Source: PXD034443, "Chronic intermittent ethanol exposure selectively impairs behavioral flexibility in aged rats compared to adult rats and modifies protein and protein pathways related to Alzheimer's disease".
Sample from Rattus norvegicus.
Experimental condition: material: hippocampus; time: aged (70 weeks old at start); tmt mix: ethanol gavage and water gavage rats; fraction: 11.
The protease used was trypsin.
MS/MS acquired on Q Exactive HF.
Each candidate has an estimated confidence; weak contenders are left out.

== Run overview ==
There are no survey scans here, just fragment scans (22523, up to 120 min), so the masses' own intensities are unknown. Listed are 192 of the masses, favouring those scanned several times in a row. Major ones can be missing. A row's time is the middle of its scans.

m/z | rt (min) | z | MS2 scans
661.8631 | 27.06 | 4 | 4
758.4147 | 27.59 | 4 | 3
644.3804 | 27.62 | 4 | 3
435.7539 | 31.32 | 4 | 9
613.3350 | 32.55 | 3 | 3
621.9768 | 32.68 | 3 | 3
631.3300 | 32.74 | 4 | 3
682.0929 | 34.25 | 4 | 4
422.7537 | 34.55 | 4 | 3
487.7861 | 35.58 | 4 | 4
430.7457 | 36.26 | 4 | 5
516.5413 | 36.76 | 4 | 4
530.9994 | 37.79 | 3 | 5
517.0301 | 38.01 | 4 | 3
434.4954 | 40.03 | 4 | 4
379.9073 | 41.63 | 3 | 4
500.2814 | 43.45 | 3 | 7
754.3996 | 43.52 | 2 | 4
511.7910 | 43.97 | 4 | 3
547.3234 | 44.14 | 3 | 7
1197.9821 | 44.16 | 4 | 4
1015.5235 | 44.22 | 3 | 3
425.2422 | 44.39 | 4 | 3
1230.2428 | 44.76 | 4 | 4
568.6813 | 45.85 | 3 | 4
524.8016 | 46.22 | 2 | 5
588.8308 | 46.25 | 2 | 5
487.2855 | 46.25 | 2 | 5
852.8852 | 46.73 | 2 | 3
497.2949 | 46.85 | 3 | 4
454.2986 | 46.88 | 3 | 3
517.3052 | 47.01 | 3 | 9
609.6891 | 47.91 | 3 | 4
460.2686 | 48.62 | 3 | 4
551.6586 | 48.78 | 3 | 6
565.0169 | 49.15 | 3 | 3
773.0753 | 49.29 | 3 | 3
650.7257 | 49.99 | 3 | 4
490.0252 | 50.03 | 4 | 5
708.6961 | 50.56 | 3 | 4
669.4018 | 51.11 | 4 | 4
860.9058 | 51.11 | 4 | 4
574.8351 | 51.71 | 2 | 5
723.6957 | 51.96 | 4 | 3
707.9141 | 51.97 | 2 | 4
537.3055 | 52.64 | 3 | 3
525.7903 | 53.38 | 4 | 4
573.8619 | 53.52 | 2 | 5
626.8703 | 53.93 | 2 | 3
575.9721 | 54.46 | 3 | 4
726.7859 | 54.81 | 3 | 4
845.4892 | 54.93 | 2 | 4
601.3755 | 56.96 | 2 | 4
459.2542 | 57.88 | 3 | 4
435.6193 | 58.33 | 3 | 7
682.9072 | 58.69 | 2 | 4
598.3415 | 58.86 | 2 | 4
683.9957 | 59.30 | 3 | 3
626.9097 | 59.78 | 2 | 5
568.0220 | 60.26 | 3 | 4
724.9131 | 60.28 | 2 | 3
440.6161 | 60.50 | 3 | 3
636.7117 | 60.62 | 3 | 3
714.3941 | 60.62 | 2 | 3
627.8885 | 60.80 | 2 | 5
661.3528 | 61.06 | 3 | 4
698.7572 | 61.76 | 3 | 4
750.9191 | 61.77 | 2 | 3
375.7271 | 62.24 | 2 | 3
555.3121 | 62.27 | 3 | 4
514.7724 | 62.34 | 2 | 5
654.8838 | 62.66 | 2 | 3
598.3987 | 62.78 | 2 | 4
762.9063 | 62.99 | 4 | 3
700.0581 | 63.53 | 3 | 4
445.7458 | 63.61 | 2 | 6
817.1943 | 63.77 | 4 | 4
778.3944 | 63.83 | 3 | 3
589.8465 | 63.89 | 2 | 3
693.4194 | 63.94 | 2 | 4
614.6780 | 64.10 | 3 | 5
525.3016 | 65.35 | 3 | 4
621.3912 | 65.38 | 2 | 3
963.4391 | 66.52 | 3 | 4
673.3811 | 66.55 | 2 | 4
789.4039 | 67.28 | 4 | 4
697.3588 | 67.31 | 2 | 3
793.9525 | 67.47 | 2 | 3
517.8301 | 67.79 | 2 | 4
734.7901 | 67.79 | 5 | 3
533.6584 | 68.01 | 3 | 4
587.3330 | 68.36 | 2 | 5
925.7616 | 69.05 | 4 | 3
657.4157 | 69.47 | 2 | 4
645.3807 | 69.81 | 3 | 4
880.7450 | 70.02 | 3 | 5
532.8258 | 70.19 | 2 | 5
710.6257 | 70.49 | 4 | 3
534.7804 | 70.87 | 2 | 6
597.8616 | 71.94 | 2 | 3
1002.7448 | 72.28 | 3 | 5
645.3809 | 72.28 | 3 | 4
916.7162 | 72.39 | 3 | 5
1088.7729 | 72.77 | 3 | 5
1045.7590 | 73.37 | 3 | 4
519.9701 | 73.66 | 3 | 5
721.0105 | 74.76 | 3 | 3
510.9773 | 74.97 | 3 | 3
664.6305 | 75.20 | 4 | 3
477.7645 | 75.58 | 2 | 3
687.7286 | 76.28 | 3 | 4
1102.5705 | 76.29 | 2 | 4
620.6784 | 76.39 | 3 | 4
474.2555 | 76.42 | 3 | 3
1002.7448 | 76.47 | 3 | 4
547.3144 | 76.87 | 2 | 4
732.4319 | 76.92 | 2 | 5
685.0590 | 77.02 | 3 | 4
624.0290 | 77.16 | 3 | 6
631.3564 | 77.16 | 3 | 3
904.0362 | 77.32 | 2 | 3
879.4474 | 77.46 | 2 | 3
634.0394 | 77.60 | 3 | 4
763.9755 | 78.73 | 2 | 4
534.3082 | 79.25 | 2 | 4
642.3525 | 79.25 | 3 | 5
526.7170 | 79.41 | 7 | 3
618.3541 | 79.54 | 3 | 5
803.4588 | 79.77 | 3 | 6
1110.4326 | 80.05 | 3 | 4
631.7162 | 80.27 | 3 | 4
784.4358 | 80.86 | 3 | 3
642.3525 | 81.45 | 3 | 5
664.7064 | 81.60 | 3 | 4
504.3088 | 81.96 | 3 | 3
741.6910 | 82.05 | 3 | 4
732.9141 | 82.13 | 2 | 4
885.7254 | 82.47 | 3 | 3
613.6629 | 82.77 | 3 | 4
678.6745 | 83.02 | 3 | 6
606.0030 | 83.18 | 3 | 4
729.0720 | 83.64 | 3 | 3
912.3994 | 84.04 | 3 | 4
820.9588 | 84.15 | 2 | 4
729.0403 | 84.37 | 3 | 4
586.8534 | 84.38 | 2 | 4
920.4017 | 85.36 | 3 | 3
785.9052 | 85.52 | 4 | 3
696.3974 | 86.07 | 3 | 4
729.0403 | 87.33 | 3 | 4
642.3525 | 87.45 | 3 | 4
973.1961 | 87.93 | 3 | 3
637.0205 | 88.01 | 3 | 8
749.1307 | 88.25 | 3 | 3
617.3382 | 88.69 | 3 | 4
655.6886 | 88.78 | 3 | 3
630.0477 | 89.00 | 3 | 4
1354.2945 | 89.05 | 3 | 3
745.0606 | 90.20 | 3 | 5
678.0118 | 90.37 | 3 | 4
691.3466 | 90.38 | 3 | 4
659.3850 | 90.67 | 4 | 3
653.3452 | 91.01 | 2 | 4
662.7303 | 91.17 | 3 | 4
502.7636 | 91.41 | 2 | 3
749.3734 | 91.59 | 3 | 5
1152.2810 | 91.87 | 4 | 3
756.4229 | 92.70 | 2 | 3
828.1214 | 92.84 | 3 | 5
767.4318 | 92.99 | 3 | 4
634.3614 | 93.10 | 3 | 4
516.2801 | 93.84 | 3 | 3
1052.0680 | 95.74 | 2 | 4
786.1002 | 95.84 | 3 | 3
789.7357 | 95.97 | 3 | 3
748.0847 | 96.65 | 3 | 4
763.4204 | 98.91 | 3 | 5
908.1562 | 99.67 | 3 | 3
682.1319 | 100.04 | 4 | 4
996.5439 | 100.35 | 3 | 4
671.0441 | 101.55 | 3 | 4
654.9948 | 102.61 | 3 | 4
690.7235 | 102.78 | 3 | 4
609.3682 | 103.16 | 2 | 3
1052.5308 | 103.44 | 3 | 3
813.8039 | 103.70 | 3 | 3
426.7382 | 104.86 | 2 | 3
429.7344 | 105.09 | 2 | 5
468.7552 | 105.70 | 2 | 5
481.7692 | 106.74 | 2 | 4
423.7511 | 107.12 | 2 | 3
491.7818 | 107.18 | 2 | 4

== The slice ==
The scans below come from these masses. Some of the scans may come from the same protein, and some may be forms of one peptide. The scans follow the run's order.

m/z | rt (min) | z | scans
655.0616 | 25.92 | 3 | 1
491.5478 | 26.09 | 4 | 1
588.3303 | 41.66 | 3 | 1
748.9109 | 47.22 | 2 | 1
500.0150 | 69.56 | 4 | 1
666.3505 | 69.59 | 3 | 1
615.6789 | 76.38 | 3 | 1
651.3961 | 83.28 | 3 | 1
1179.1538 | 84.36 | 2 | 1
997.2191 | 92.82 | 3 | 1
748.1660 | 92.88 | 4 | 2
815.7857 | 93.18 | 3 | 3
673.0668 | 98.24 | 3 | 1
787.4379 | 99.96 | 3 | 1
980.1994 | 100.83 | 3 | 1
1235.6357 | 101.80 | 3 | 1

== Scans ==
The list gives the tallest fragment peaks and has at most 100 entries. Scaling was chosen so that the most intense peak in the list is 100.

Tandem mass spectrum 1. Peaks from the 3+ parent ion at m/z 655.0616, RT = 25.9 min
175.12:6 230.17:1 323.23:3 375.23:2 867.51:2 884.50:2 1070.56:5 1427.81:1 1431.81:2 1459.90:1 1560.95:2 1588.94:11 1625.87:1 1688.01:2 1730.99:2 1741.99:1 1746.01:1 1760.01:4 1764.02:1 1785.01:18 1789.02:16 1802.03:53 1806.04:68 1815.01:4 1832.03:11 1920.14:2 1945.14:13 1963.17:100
Rank 1: [+304.2071]-K[+304.2071]RPGNQVAEVTR
How sure: probable
Source protein: Dishevelled associated activator of morphogenesis 2 (Daam2, A0A0G2K988)
Fragment matches: parent 1963.17 | b9 1588.94 | y1 175.12 | y10 1070.56 | y3 375.23 | a9 1560.95 | b10 1688.01 | b8 1459.90

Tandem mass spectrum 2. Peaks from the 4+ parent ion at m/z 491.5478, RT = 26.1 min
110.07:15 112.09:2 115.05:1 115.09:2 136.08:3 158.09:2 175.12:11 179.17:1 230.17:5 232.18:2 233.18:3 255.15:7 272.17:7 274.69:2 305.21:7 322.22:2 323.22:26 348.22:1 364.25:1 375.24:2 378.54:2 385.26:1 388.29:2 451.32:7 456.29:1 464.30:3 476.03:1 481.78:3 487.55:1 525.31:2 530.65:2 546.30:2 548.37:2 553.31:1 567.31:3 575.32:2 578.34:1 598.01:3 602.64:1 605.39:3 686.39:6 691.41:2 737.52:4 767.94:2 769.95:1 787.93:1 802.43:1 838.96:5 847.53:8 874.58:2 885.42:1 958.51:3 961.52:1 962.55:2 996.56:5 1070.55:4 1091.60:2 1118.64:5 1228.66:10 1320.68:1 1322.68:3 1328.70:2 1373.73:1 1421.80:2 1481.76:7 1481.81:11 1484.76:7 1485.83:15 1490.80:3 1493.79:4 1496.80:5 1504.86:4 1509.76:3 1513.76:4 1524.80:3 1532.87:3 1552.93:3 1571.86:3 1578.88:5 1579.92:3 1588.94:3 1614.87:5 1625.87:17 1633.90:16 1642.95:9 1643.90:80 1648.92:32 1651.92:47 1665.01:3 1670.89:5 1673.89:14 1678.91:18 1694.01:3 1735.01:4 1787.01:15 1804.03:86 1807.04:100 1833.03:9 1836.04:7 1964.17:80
Same neutral mass as scan 1, at another charge and at about the same time. Shared peaks include that scan's b9, y1 and y3.
Rank 1: [+304.2071]-K[+304.2071]RPGNQVAEVTR
How sure: probable
Source protein: Dishevelled associated activator of morphogenesis 2 (Daam2, A0A0G2K988)
Fragment matches: y1 175.12 | whole tag 305.21 | b1 737.52 | b9 1588.94 | y5 575.32 | y3 375.24 | y1-NH3 158.09 | imm. R-NH3 112.09

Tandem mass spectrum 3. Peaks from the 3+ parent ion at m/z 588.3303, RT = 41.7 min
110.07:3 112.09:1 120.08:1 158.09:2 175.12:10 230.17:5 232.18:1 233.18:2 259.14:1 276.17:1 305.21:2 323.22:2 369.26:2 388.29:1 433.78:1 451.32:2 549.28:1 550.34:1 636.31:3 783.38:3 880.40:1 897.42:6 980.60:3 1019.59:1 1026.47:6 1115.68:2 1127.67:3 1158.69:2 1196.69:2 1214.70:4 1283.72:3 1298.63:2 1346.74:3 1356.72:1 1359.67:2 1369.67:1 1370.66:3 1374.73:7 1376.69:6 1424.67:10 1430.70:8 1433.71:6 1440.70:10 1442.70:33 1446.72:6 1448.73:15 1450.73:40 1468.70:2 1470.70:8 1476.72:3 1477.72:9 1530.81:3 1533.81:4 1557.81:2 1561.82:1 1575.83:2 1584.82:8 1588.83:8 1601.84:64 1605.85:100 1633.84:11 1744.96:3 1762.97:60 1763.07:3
Rank 1: [+304.2071]-K[+304.2071]ENFSC[+57.0215]LTR
How sure: probable
Source protein: Malate dehydrogenase, cytoplasmic (Mdh1, O88989)
Fragment matches: parent 1762.97 | y1 175.12 | b6 1374.73 | y8 1026.47 | y7 897.42 | b5 1214.70 | b3 980.60 | a6 1346.74 | b4 1127.67 | y6 783.38 | y5 636.31 | whole tag 305.21 | y1-NH3 158.09 | b1++ 369.26 | b5-H2O 1196.69 | y4 549.28 | y2-NH3 259.14 | imm. R-NH3 112.09 | b2++ 433.78 | y7-NH3 880.40 | imm. F 120.08 | b6-H2O 1356.72 | y2 276.17

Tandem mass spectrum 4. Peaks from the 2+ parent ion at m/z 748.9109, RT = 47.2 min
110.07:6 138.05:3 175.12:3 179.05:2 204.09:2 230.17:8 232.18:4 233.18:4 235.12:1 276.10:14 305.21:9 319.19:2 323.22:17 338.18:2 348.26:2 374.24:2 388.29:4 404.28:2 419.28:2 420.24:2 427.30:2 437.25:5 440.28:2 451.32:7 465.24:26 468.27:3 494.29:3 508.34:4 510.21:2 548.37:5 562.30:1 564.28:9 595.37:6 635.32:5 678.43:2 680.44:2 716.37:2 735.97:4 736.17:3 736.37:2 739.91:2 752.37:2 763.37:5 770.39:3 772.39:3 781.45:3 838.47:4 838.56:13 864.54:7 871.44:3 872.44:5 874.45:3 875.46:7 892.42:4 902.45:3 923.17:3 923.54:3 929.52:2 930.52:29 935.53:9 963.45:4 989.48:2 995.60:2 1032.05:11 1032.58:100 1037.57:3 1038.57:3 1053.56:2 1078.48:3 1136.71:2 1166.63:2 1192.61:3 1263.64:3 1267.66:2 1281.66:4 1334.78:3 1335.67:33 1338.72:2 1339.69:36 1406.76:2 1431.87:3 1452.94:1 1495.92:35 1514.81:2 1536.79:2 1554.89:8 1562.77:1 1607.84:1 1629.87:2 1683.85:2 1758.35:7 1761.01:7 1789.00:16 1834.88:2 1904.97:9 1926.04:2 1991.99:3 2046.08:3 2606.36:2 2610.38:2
Rank 1: [+304.2071]-C[+57.0215]PPGWSGK[+304.2071]
How sure: secure
Source protein: Neurogenic locus notch homolog protein 1 (Notch1, Q07008)
Fragment matches: y7 1032.58 | b1 465.24 | y6 935.53 | whole tag 305.21 | y1 451.32 | y3 595.37 | a1 437.25 | y5 838.47 | y2 508.34 | b5 902.45 | y4 781.45 | y6++ 468.27 | a5 874.45 | b6 989.48 | parent-H2O++ 739.91 | b4 716.37 | b2 562.30

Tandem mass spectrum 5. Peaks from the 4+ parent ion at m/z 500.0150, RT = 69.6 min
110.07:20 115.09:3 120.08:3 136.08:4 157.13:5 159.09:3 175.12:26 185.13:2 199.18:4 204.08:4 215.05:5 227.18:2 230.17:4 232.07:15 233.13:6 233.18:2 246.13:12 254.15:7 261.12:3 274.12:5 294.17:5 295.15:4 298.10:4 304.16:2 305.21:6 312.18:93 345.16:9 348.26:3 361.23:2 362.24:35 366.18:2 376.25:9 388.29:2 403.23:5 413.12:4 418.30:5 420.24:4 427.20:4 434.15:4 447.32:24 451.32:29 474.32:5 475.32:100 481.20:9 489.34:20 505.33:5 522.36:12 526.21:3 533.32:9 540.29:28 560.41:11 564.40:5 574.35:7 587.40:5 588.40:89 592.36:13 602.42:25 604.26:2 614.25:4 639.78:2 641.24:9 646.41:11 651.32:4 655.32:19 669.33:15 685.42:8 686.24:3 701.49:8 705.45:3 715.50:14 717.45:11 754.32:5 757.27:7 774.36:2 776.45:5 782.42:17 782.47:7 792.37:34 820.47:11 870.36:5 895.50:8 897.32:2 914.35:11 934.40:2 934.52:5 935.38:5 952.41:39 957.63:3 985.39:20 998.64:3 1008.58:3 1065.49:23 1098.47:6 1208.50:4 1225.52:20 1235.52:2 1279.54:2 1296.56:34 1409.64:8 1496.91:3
Rank 1: [+304.2071]-GLLIAC[+57.0215]LC[+57.0215]HDLDHR
How sure: secure
Source protein: cAMP and cAMP-inhibited cGMP 3',5'-cyclic phosphodiesterase 10A (Pde10a, Q9QYJ6)
Fragment matches: b2 475.32 | y2 312.18 | b3 588.40 | y7 952.41 | b1 362.24 | y10 1296.56 | y6 792.37 | y4 540.29 | y1 175.12 | a2 447.32 | y8 1065.49 | y9 1225.52 | imm. H 110.07 | y5 655.32 | int. AC[+57.0215] 232.07 | int. C[+57.0215]L-CO 246.13 | a3 560.41 | int. IAC[+57.0215] 345.16 | int. HDLD 481.20 | y11 1409.64 | b4 701.49 | whole tag 305.21 | y7-NH3 935.38 | y2-H2O 294.17 | int. IA-CO 157.13 | int. C[+57.0215]L 274.12 | int. LL-CO 199.18 | y9-NH3 1208.50 | int. C[+57.0215]H 298.10 | int. C[+57.0215]HD 413.12 | y3 427.20 | y2-NH3 295.15 | int. AC[+57.0215]-CO 204.08 | int. C[+57.0215]LC[+57.0215] 434.15 | int. LC[+57.0215]HD 526.21 | y10-NH3 1279.54 | int. HDL 366.18 | int. IA 185.13 | y9-H2O++ 604.26 | y10-H2O++ 639.78 | y7-H2O 934.40 | int. LL 227.18 | y6-H2O 774.36

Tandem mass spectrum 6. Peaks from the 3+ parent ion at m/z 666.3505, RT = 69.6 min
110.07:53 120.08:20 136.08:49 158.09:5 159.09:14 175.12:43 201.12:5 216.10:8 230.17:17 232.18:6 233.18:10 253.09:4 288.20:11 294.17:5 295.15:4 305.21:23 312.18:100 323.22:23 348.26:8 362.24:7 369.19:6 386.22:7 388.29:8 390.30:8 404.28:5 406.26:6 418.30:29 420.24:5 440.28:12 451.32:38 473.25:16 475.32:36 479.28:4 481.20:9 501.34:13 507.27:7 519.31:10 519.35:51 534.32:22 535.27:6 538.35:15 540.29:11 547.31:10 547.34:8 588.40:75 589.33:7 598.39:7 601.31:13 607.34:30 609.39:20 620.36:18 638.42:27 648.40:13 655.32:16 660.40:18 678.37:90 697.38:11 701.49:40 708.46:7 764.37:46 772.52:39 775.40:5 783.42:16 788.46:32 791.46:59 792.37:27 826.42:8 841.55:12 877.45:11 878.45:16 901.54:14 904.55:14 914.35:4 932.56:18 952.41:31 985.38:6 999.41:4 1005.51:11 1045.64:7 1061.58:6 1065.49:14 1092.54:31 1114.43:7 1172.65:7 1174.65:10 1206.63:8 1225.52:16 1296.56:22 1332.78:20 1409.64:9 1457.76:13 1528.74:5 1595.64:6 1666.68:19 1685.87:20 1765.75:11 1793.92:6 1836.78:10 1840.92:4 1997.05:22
The same neutral mass as scan 5, in a different charge state and at about the same time. The peaks in common include scan 5's y4, y5, y6, y7, y8, y9, y10 and y11.
Rank 1: [+304.2071]-GLLIAC[+57.0215]LC[+57.0215]HDLDHR
How sure: secure
Source protein: cAMP and cAMP-inhibited cGMP 3',5'-cyclic phosphodiesterase 10A (Pde10a, Q9QYJ6)
Fragment matches: y2 312.18 | b3 588.40 | imm. H 110.07 | y1 175.12 | b4 701.49 | b5 772.52 | b2 475.32 | y7 952.41 | y6 792.37 | whole tag 305.21 | parent 1997.05 | y10 1296.56 | b12 1685.87 | b6 932.56 | y9 1225.52 | y5 655.32 | y8 1065.49 | b10 1457.76 | y4 540.29 | y11 1409.64 | int. HDLD 481.20 | b1 362.24 | b7 1045.64 | y2-H2O 294.17 | y1-NH3 158.09 | y2-NH3 295.15
Probable second peptide in the scan: [+304.2071]-SSQALLSQLYQSPNR (3+, m/z 666.03): y3 386.22 | y4 473.25 | b2 479.28 | y5 601.31 | b3 607.34 | b4 678.37 | y6 764.37 | b5 791.46 | y7 877.45 | b6 904.55 | y8 1005.51 | y9 1092.54

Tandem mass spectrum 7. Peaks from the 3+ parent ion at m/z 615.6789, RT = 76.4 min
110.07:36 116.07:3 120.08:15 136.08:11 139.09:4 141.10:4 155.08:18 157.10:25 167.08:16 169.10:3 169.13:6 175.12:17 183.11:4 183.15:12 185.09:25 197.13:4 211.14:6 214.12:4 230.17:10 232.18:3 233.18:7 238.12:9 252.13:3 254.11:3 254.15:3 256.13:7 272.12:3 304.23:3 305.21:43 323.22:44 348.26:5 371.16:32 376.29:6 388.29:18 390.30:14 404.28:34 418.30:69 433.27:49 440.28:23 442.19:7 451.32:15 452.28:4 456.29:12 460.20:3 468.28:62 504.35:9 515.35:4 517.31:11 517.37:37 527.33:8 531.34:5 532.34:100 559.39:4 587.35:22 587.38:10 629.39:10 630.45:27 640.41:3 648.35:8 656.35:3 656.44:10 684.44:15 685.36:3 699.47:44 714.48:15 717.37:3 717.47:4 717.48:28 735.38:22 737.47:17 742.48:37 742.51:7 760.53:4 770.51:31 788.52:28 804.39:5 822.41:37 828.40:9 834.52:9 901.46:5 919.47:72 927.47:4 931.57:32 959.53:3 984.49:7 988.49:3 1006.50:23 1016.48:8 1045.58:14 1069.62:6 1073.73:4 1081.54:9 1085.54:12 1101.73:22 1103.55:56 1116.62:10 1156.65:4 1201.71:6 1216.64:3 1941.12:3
Rank 1: [+304.2071]-QVPLPSPSSMSAALR
How sure: secure
Source protein: Double C2-like domain-containing protein alpha (Doc2a, P70611)
Fragment matches: b2 532.34 | y9 919.47 | y11 1103.55 | b1 433.27 | whole tag 305.21 | y8 822.41 | b4 742.48 | y10 1006.50 | y7 735.38 | y1 175.12 | a4 714.48 | y11-H2O 1085.54 | y5 517.31 | b3 629.39 | a2 504.35 | y6 648.35 | y9-H2O 901.46 | int. SPS-H2O 254.11 | y7-H2O 717.37 | int. SPS 272.12 | y12 1216.64 | y10-H2O 988.49

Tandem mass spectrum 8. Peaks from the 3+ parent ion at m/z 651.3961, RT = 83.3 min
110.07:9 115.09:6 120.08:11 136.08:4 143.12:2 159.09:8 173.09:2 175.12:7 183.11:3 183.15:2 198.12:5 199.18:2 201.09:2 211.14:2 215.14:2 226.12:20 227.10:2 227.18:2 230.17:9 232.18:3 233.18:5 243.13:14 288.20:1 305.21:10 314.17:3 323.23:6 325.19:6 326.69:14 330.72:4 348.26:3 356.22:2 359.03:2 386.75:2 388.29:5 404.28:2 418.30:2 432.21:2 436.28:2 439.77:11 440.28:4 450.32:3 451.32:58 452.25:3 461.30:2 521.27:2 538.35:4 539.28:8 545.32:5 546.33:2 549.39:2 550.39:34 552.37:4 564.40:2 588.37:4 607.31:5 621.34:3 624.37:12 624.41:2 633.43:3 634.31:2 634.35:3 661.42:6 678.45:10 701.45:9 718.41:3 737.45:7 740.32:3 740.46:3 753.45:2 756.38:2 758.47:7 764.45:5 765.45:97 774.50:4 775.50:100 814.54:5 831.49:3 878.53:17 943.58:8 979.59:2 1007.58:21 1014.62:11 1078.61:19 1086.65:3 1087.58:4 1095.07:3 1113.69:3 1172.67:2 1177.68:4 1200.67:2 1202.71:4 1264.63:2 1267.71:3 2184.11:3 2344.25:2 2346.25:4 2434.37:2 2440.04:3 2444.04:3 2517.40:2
Rank 1: [+304.2071]-M[+15.9949]SLILEAVPQVK[+304.2071]
How sure: secure
Source protein: GMP reductase 1 (Gmpr, Q9Z244)
Fragment matches: y4 775.50 | b4 765.45 | y1 451.32 | y2 550.39 | b6 1007.58 | int. PQ 226.12 | b7 1078.61 | b5 878.53 | int. LE 243.13 | a3 624.37 | b7-CH4SO 1014.62 | y3 678.45 | whole tag 305.21 | b4-CH4SO 701.45 | b6-CH4SO 943.58 | b2 539.28 | a4 737.45 | y4-NH3 758.47 | y3-NH3 661.42 | int. VPQ 325.19 | int. PQ-CO 198.12 | b5-CH4SO 814.54 | b3-CH4SO 588.37 | b8 1177.68 | int. LEA 314.17 | b3-H2O 634.35 | b1 452.25 | b8-CH4SO 1113.69 | int. LE-CO 215.14 | int. EA 201.09 | int. LI 227.18 | int. LI-CO 199.18 | int. ILE 356.22 | int. EA-CO 173.09 | b2-H2O 521.27

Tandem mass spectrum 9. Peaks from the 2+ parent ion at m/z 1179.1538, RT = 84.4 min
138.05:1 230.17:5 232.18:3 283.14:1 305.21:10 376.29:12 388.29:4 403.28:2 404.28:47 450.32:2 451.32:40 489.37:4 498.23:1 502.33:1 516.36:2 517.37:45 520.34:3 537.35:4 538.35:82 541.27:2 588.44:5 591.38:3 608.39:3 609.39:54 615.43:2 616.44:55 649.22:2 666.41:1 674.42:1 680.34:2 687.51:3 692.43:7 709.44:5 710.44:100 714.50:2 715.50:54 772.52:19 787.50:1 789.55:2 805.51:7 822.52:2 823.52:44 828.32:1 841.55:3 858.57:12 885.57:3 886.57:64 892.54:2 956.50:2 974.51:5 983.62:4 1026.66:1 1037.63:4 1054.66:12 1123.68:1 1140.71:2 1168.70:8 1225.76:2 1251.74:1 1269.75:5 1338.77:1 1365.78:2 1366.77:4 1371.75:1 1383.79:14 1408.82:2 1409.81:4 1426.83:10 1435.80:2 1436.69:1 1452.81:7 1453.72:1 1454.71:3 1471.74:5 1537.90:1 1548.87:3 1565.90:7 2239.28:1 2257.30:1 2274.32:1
Rank 1: [+304.2071]-VIVVGNPANTNC[+47.9847]LTASK[+304.2071]
How sure: probable
Source protein: Malate dehydrogenase, cytoplasmic (Mdh1, O88989)
Fragment matches: y4 710.44 | y2 538.35 | b6 886.57 | b3 616.44 | b4 715.50 | y3 609.39 | b1 404.28 | b2 517.37 | y5 823.52 | y1 451.32 | b5 772.52 | b11 1383.79 | a6 858.57 | a1 376.29 | b8 1054.66 | whole tag 305.21 | b9 1168.70 | y4-H2O 692.43 | y5-H2O 805.51 | b10 1269.75 | a3 588.44 | y11 1471.74 | y6 974.51 | b8-NH3 1037.63 | b7 983.62 | b11-NH3 1366.77 | a2 489.37 | y2-H2O 520.34 | a4 687.51 | y3-H2O 591.38 | y11-NH3 1454.71 | b11-H2O 1365.78 | int. PANTNC[+47.9847] 649.22 | y6-H2O 956.50 | a9 1140.71 | a8 1026.66 | int. PANTN 498.23 | y11-H2O 1453.72 | int. NPA 283.14 | b10-H2O 1251.74

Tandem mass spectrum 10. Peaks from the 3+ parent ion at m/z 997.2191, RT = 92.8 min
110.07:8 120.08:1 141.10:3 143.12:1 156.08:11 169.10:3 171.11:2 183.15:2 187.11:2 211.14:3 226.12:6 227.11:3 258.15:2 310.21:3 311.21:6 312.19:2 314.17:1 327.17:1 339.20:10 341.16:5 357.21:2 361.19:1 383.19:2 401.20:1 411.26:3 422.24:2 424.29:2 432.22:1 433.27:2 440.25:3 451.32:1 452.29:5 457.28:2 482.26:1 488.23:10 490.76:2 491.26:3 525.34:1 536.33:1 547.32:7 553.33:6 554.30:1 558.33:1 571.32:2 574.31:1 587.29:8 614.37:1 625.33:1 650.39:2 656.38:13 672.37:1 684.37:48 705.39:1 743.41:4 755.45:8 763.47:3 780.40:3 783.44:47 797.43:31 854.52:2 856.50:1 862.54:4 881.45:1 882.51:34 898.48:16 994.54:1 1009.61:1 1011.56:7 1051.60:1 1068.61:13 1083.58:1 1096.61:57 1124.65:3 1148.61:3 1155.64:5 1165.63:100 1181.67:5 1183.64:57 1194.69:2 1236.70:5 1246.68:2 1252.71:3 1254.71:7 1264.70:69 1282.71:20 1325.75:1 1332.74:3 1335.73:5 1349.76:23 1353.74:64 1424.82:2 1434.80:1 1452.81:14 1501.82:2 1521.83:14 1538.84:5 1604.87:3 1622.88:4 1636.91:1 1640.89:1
Rank 1: [+304.2071]-QNHVVDVSVAVSTPAGLITPIVFNAH
How sure: secure
Source protein: Dihydrolipoyllysine-residue acetyltransferase component of pyruvate dehydrogenase complex, mitochondrial (Dlat, P08461)
Fragment matches: b8-H2O 1165.63 | b9-H2O 1264.70 | b10 1353.74 | b7 1096.61 | b8 1183.64 | b3 684.37 | b4 783.44 | b5 882.51 | y7 797.43 | y13 1349.76 | b9 1282.71 | y8 898.48 | b12-H2O 1521.83 | b11 1452.81 | a7 1068.61 | a3 656.38 | y1 156.08 | y4 488.23 | int. PAGL 339.20 | imm. H 110.07 | y5 587.29 | a4 755.45 | a9 1254.71 | y9 1011.56 | b2 547.32 | int. PAG 226.12 | int. PAGLIT 553.33 | b10-H2O 1335.73 | int. PAGLI 452.29 | y11 1181.67 | a8 1155.64 | y3 341.16 | b13-H2O 1622.88 | y7-NH3 780.40 | y13-NH3 1332.74 | y12 1252.71 | int. PIV 310.21 | y2 227.11 | y10 1124.65 | int. PA 169.10 | int. TPIV 411.26 | int. PA-CO 141.10 | int. PI 211.14 | int. PI-CO 183.15 | b1 433.27 | int. PIVFN 571.32 | b6-NH3++ 490.76 | int. SVA 258.15 | a11 1424.82 | int. ITP 312.19 | int. VA 171.11 | a5 854.52 | int. VS 187.11 | int. VSVA 357.21 | int. PIVF 457.28 | int. VA-CO 143.12 | y9-NH3 994.54 | a10 1325.75 | int. VFNA 432.22 | y8-NH3 881.45 | int. VFN 361.19 | int. VVD 314.17 | imm. F 120.08 | int. TPAG 327.17 | b11-H2O 1434.80 | int. VDVS 401.20 | b13 1640.89 | y16 1636.91

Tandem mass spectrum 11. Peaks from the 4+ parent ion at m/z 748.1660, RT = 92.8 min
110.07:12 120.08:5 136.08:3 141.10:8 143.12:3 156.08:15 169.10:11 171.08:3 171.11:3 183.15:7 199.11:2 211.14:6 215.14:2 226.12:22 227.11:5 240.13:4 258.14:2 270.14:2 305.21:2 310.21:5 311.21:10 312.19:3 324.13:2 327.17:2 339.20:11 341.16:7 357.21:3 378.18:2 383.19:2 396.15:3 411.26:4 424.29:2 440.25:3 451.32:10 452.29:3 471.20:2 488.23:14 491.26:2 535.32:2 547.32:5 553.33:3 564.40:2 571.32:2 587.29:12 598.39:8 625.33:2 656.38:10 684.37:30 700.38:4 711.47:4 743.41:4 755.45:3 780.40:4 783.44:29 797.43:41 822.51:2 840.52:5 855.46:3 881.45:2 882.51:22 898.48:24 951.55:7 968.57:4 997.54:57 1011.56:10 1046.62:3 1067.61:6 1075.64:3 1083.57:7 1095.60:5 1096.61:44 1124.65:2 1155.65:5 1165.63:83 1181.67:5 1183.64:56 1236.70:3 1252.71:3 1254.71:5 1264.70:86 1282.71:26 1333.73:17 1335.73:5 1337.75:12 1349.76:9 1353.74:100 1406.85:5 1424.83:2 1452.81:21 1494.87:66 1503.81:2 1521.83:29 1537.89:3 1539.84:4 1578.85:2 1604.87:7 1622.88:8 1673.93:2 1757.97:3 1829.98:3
The same neutral mass as scan 10, at another charge and at about the same time. Shared peaks include scan 10's y5, y7, y8, y9, y10, y11, y12 and y13.
Rank 1: [+304.2071]-QNHVVDVSVAVSTPAGLITPIVFNAH
How sure: secure
Source protein: Dihydrolipoyllysine-residue acetyltransferase component of pyruvate dehydrogenase complex, mitochondrial (Dlat, P08461)
Fragment matches: b10 1353.74 | b9-H2O 1264.70 | b8-H2O 1165.63 | b6 997.54 | b8 1183.64 | b7 1096.61 | y7 797.43 | b3 684.37 | b4 783.44 | b12-H2O 1521.83 | b9 1282.71 | y8 898.48 | b5 882.51 | int. PAG 226.12 | b11 1452.81 | y1 156.08 | y4 488.23 | imm. H 110.07 | y5 587.29 | int. PA 169.10 | int. PAGL 339.20 | y9 1011.56 | a3 656.38 | y13 1349.76 | b13-H2O 1622.88 | int. PA-CO 141.10 | int. PI-CO 183.15 | y3 341.16 | int. PI 211.14 | a9 1254.71 | imm. F 120.08 | y11 1181.67 | int. PIV 310.21 | a8 1155.65 | b10-H2O 1335.73 | y2 227.11 | b2 547.32 | b12 1539.84 | y7-NH3 780.40 | y6 700.38 | int. SVA-H2O 240.13 | int. TPIV 411.26 | int. VA 171.11 | int. PAGLI 452.29 | int. VSVA 357.21 | int. PAGLIT 553.33 | int. VA-CO 143.12 | int. ITP 312.19 | a4 755.45 | y12 1252.71 | int. PIVFN 571.32 | int. TP 199.11 | int. IT 215.14 | y10 1124.65 | whole tag 305.21 | y8-NH3 881.45 | y3-NH3 324.13 | int. TPA 270.14 | int. TPAG 327.17 | int. SVA 258.14 | y4-NH3 471.20

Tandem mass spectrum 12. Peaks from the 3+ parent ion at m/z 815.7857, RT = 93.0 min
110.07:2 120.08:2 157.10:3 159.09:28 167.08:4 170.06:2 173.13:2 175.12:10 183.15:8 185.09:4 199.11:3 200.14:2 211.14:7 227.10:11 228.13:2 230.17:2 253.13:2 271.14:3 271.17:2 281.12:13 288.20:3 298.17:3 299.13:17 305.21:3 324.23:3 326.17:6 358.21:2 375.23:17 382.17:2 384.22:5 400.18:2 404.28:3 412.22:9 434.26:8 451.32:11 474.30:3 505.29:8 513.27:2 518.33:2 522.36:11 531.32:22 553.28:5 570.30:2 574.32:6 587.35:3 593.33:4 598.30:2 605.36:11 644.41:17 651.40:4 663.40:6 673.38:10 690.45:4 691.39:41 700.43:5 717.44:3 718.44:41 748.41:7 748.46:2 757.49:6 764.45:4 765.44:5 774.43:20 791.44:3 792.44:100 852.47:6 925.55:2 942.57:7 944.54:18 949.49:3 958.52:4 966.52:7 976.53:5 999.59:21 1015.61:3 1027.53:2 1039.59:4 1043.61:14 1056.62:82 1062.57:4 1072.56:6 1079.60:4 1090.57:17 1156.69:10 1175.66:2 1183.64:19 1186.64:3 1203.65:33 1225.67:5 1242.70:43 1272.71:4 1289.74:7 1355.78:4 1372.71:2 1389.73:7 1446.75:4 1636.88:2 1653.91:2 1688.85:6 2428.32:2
Rank 1: [+304.2071]-EASVTPSNLWGGQGLLGVSIR
How sure: secure
Source protein: Golgi reassembly-stacking protein 2 (Gorasp2, Q9R064)
Fragment matches: b5 792.44 | y11 1056.62 | y12 1242.70 | b4 691.39 | b9 1203.65 | imm. W 159.09 | y5 531.32 | y10 999.59 | b5-H2O 774.43 | y6 644.41 | int. PSN 299.13 | y3 375.23 | b8 1090.57 | int. PSN-H2O 281.12 | y1 175.12 | b4-H2O 673.38 | int. PSNL 412.22 | b2 505.29 | b1 434.26 | b10 1389.73 | y9 942.57 | b8-H2O 1072.56 | y7 757.49 | a4 663.40 | b3-H2O 574.32 | b14 1688.85 | b7 976.53 | y12-NH3 1225.67 | b7-H2O 958.52 | y11-NH3 1039.59 | b11 1446.75 | a8 1062.57 | y13 1355.78 | int. PS 185.09 | int. PS-H2O 167.08 | a5 764.45 | y4 474.30 | int. TP 199.11 | b9-NH3 1186.64 | whole tag 305.21 | int. GV 157.10 | y2 288.20 | int. VTP 298.17 | a9 1175.66 | int. NL-CO 200.14 | y16 1653.91 | y2-NH3 271.17 | int. PSNLW 598.30 | int. NL 228.13 | y3-NH3 358.21 | y16-NH3 1636.88 | y9-NH3 925.55 | b10-NH3 1372.71 | int. TPSN 400.18

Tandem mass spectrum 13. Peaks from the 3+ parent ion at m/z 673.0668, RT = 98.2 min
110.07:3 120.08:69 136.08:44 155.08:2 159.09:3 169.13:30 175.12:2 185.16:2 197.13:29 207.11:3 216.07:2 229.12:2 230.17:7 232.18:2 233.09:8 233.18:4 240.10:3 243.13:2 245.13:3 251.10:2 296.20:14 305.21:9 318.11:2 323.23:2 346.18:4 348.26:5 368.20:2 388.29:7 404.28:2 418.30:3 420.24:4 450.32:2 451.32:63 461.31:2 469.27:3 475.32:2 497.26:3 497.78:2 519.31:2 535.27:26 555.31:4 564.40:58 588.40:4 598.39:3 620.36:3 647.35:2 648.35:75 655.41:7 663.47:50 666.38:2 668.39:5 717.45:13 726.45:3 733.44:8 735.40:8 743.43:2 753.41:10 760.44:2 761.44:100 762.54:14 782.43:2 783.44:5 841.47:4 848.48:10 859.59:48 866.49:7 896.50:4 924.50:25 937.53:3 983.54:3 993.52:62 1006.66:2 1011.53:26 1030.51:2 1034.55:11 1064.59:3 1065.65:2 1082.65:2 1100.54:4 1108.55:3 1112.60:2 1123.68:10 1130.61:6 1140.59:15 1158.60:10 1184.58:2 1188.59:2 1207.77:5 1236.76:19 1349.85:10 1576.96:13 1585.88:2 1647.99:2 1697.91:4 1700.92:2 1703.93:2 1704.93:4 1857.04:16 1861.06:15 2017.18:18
Rank 1: [+304.2071]-DDLLYSFPVVIK[+304.2071]
How sure: secure
Source protein: Malate dehydrogenase, cytoplasmic (Mdh1, O88989)
Fragment matches: b4 761.44 | b3 648.35 | imm. F 120.08 | y1 451.32 | b6-H2O 993.52 | y2 564.40 | y3 663.47 | y5 859.59 | imm. Y 136.08 | int. PV-CO 169.13 | int. PV 197.13 | b2 535.27 | b6 1011.53 | b5 924.50 | parent 2017.18 | b7-H2O 1140.59 | y4 762.54 | int. PVV 296.20 | b7 1158.60 | whole tag 305.21 | int. YS-H2O 233.09 | a4 733.44 | a7 1130.61 | a5 896.50 | b1 420.24 | a6 983.54 | a3 620.36 | int. FP 245.13 | int. DL 229.12 | int. YS 251.10 | y6 1006.66 | b4-H2O 743.43

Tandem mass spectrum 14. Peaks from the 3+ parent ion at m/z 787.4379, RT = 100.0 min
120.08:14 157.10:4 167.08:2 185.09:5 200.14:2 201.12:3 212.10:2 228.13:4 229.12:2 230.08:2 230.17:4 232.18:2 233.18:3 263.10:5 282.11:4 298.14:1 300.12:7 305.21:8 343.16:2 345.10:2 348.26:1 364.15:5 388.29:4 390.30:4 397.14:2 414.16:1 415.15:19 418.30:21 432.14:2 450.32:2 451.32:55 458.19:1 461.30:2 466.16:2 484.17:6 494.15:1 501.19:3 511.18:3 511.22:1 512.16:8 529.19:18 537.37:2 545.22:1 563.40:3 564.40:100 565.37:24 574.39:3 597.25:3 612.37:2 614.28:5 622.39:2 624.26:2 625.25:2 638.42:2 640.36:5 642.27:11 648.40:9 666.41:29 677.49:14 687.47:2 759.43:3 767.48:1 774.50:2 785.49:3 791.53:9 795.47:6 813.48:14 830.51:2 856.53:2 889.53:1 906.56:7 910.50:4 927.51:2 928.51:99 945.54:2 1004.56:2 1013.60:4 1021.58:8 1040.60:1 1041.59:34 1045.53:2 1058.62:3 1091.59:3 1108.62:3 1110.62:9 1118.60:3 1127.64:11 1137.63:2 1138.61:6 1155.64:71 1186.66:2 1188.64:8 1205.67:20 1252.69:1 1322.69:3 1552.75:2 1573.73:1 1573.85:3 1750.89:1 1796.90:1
Rank 1: [+304.2071]-LFTFDLNPSDDNILK[+304.2071]
How sure: secure
Source protein: Plexin-D1 (Plxnd1, D4AA77)
Fragment matches: y2 564.40 | b5 928.51 | b7 1155.64 | y1 451.32 | b6 1041.59 | b3 666.41 | b2 565.37 | b1 418.30 | y8 1205.67 | int. PSDD 415.15 | int. PSDDN 529.19 | imm. F 120.08 | b4 813.48 | y3 677.49 | int. PSDDNI 642.27 | a7 1127.64 | y4 791.53 | b3-H2O 648.40 | y6 1021.58 | y8-NH3 1188.64 | whole tag 305.21 | y5 906.56 | int. PSD 300.12 | b4-H2O 795.47 | b7-NH3 1138.61 | int. FD 263.10 | int. PS 185.09 | int. TFD 364.15 | b5-H2O 910.50 | int. PS-CO 157.10 | int. PSD-H2O 282.11 | a6 1013.60 | a1 390.30 | int. LN 228.13 | y7-NH3 1091.59 | y7 1108.62 | int. DL-CO 201.12 | a4 785.49 | b9-NH3 1322.69 | int. PS-H2O 167.08 | y6-NH3 1004.56 | int. DLN 343.16 | b7-H2O 1137.63 | int. DN 230.08 | int. NP 212.10 | a2 537.37 | int. SDDN 432.14 | int. LN-CO 200.14 | b11-NH3 1552.75 | int. DDN 345.10 | a3 638.42 | int. DL 229.12 | y4-NH3 774.50 | int. DDNI 458.19 | int. FTFD 511.22 | b13 1796.90 | y5-NH3 889.53 | b8 1252.69 | int. NPSD 414.16

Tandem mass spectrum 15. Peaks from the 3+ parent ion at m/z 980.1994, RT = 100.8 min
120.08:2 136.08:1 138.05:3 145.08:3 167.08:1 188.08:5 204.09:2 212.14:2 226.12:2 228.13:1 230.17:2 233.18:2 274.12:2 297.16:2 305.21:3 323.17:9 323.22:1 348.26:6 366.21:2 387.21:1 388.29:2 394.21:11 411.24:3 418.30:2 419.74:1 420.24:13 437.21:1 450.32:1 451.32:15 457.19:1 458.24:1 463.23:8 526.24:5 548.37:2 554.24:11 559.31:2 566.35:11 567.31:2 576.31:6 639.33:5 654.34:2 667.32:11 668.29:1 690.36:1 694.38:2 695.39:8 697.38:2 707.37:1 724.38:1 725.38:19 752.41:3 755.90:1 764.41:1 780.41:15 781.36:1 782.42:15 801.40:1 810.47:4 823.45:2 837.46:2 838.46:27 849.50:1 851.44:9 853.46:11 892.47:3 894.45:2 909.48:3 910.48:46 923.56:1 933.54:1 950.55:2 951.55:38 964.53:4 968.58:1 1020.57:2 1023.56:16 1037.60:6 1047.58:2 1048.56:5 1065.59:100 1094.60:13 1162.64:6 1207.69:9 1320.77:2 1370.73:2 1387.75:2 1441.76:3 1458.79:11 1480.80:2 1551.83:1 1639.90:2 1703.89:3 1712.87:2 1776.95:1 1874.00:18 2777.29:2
Rank 1: [+304.2071]-N[+0.9840]FSAIINPPQAC[+57.0215]ILAIGASEDK[+304.2071]
How sure: secure
Source protein: Dihydrolipoyllysine-residue acetyltransferase component of pyruvate dehydrogenase complex, mitochondrial (Dlat, P08461)
Fragment matches: b7 1065.59 | y6 910.48 | b6 951.55 | b5 838.46 | b4 725.38 | y15 1874.00 | y7 1023.56 | y1 451.32 | y4 782.42 | y8 1094.60 | b1 420.24 | int. PPQA 394.21 | y5 853.46 | y2 566.35 | int. PPQAC[+57.0215] 554.24 | b11 1458.79 | int. PPQAC[+57.0215]I 667.32 | int. PPQ 323.17 | y9 1207.69 | y3 695.39 | a7 1037.60 | b8 1162.64 | b7-NH3 1048.56 | a5 810.47 | whole tag 305.21 | y6-H2O 892.47 | b11-NH3 1441.76 | imm. F 120.08 | y11 1480.80 | b2 567.31 | b3 654.34 | int. PQA 297.16 | a4 697.38 | y10 1320.77 | b10-NH3 1370.73 | b10 1387.75 | int. PQ 226.12 | b7-H2O 1047.58 | int. C[+57.0215]I 274.12 | b6-H2O 933.54 | int. IN 228.13 | y4-H2O 764.41 | int. AC[+57.0215]IL 458.24 | y14 1776.95 | y12 1551.83 | int. C[+57.0215]IL 387.21 | a6 923.56 | int. PQAC[+57.0215] 457.19 | b4-H2O 707.37 | int. NPPQ 437.21

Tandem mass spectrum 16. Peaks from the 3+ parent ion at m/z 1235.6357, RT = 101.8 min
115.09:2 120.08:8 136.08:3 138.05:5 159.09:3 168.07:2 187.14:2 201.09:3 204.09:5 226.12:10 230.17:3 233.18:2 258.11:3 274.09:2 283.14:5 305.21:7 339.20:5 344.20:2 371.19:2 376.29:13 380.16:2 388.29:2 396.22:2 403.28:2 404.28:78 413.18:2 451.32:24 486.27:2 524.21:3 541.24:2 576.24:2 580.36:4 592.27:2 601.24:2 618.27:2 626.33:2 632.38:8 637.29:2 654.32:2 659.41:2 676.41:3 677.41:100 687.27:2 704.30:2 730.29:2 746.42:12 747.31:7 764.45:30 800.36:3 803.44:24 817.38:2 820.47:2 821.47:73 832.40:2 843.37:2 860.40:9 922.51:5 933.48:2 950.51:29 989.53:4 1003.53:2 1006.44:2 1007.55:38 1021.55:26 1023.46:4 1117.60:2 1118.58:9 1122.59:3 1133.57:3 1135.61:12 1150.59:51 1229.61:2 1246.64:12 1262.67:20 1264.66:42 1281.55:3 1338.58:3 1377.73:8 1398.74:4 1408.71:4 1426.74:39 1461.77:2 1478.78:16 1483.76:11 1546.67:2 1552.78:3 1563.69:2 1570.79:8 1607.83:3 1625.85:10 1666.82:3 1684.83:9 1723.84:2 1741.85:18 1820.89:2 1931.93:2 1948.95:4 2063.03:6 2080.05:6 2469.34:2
Rank 1: [+304.2071]-VPMNGFAELYGSNGPQLFTIEQWGSPEK[+304.2071]
How sure: secure
Source protein: HECT-type E3 ubiquitin transferase (Nedd4l, F1LRN8)
Fragment matches: y3 677.41 | b1 404.28 | y5 821.47 | b8 1150.59 | y8 1264.66 | b10 1426.74 | y6 1007.55 | y4 764.45 | b6 950.51 | b7 1021.55 | b5 803.44 | y1 451.32 | b14 1741.85 | y10 1478.78 | a1 376.29 | b4 746.42 | y7 1135.61 | b9-NH3 1246.64 | b11 1483.76 | y11 1625.85 | int. PQ 226.12 | y7-NH3 1118.58 | b13 1684.83 | b3 632.38 | y9 1377.73 | imm. F 120.08 | b12 1570.79 | whole tag 305.21 | b17 2080.05 | b17-NH3 2063.03 | a6 922.51 | int. PQL 339.20 | int. GPQ 283.14 | b16-H2O 1948.95 | y2 580.36 | b10-H2O 1408.71 | y6-H2O 989.53 | a10 1398.74 | int. EQ 258.11 | int. AE 201.09 | b13-H2O 1666.82 | imm. Y 136.08 | y11-H2O 1607.83 | a8 1122.59 | b12-H2O 1552.78 | imm. W 159.09 | b8-NH3 1133.57 | int. GPQL 396.22 | b14-H2O 1723.84 | int. PQLF 486.27 | y3-H2O 659.41 | y10-NH3 1461.77 | int. PMNGFA 618.27 | b7-H2O 1003.53 | y7-H2O 1117.60 | int. IEQ 371.19 | b15-H2O 1820.89 | b6-NH3 933.48

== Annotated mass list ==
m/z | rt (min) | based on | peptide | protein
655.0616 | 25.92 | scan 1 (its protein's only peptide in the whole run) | [+304.2071]-K[+304.2071]RPGNQVAEVTR | Daam2 (rests on one peptide)
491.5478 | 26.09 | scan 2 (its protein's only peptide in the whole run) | [+304.2071]-K[+304.2071]RPGNQVAEVTR | Daam2 (rests on one peptide)
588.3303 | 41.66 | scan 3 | [+304.2071]-K[+304.2071]ENFSC[+57.0215]LTR | Mdh1
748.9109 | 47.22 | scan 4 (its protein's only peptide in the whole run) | [+304.2071]-C[+57.0215]PPGWSGK[+304.2071] | Notch1 (rests on one peptide)
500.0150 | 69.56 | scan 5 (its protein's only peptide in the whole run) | [+304.2071]-GLLIAC[+57.0215]LC[+57.0215]HDLDHR | Pde10a (rests on one peptide)
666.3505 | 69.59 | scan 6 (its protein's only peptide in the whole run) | [+304.2071]-GLLIAC[+57.0215]LC[+57.0215]HDLDHR | Pde10a (rests on one peptide)
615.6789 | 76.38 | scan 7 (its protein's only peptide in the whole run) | [+304.2071]-QVPLPSPSSMSAALR | Doc2a (rests on one peptide)
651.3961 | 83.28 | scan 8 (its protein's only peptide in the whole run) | [+304.2071]-M[+15.9949]SLILEAVPQVK[+304.2071] | Gmpr (rests on one peptide)
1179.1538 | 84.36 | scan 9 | [+304.2071]-VIVVGNPANTNC[+47.9847]LTASK[+304.2071] | Mdh1
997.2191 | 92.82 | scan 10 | [+304.2071]-QNHVVDVSVAVSTPAGLITPIVFNAH | Dlat
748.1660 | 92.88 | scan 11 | [+304.2071]-QNHVVDVSVAVSTPAGLITPIVFNAH | Dlat
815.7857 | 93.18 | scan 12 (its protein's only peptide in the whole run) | [+304.2071]-EASVTPSNLWGGQGLLGVSIR | Gorasp2 (rests on one peptide)
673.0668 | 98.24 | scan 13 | [+304.2071]-DDLLYSFPVVIK[+304.2071] | Mdh1
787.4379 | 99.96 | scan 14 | [+304.2071]-LFTFDLNPSDDNILK[+304.2071] | Plxnd1
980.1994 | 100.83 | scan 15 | [+304.2071]-N[+0.9840]FSAIINPPQAC[+57.0215]ILAIGASEDK[+304.2071] | Dlat
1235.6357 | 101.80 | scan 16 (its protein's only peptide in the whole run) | [+304.2071]-VPMNGFAELYGSNGPQLFTIEQWGSPEK[+304.2071] | Nedd4l (rests on one peptide)

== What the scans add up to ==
- Scans 3, 9 and 13: 3 peptides of Malate dehydrogenase, cytoplasmic (Mdh1, O88989). These scans cover residues 126-142, 149-157 and 282-293 of its 334 residues.
- Scans 10, 11 and 15: 2 peptides of Dihydrolipoyllysine-residue acetyltransferase component of pyruvate dehydrogenase complex, mitochondrial (Dlat, P08461). These scans cover residues 490-515 and 560-581 of its 632 residues.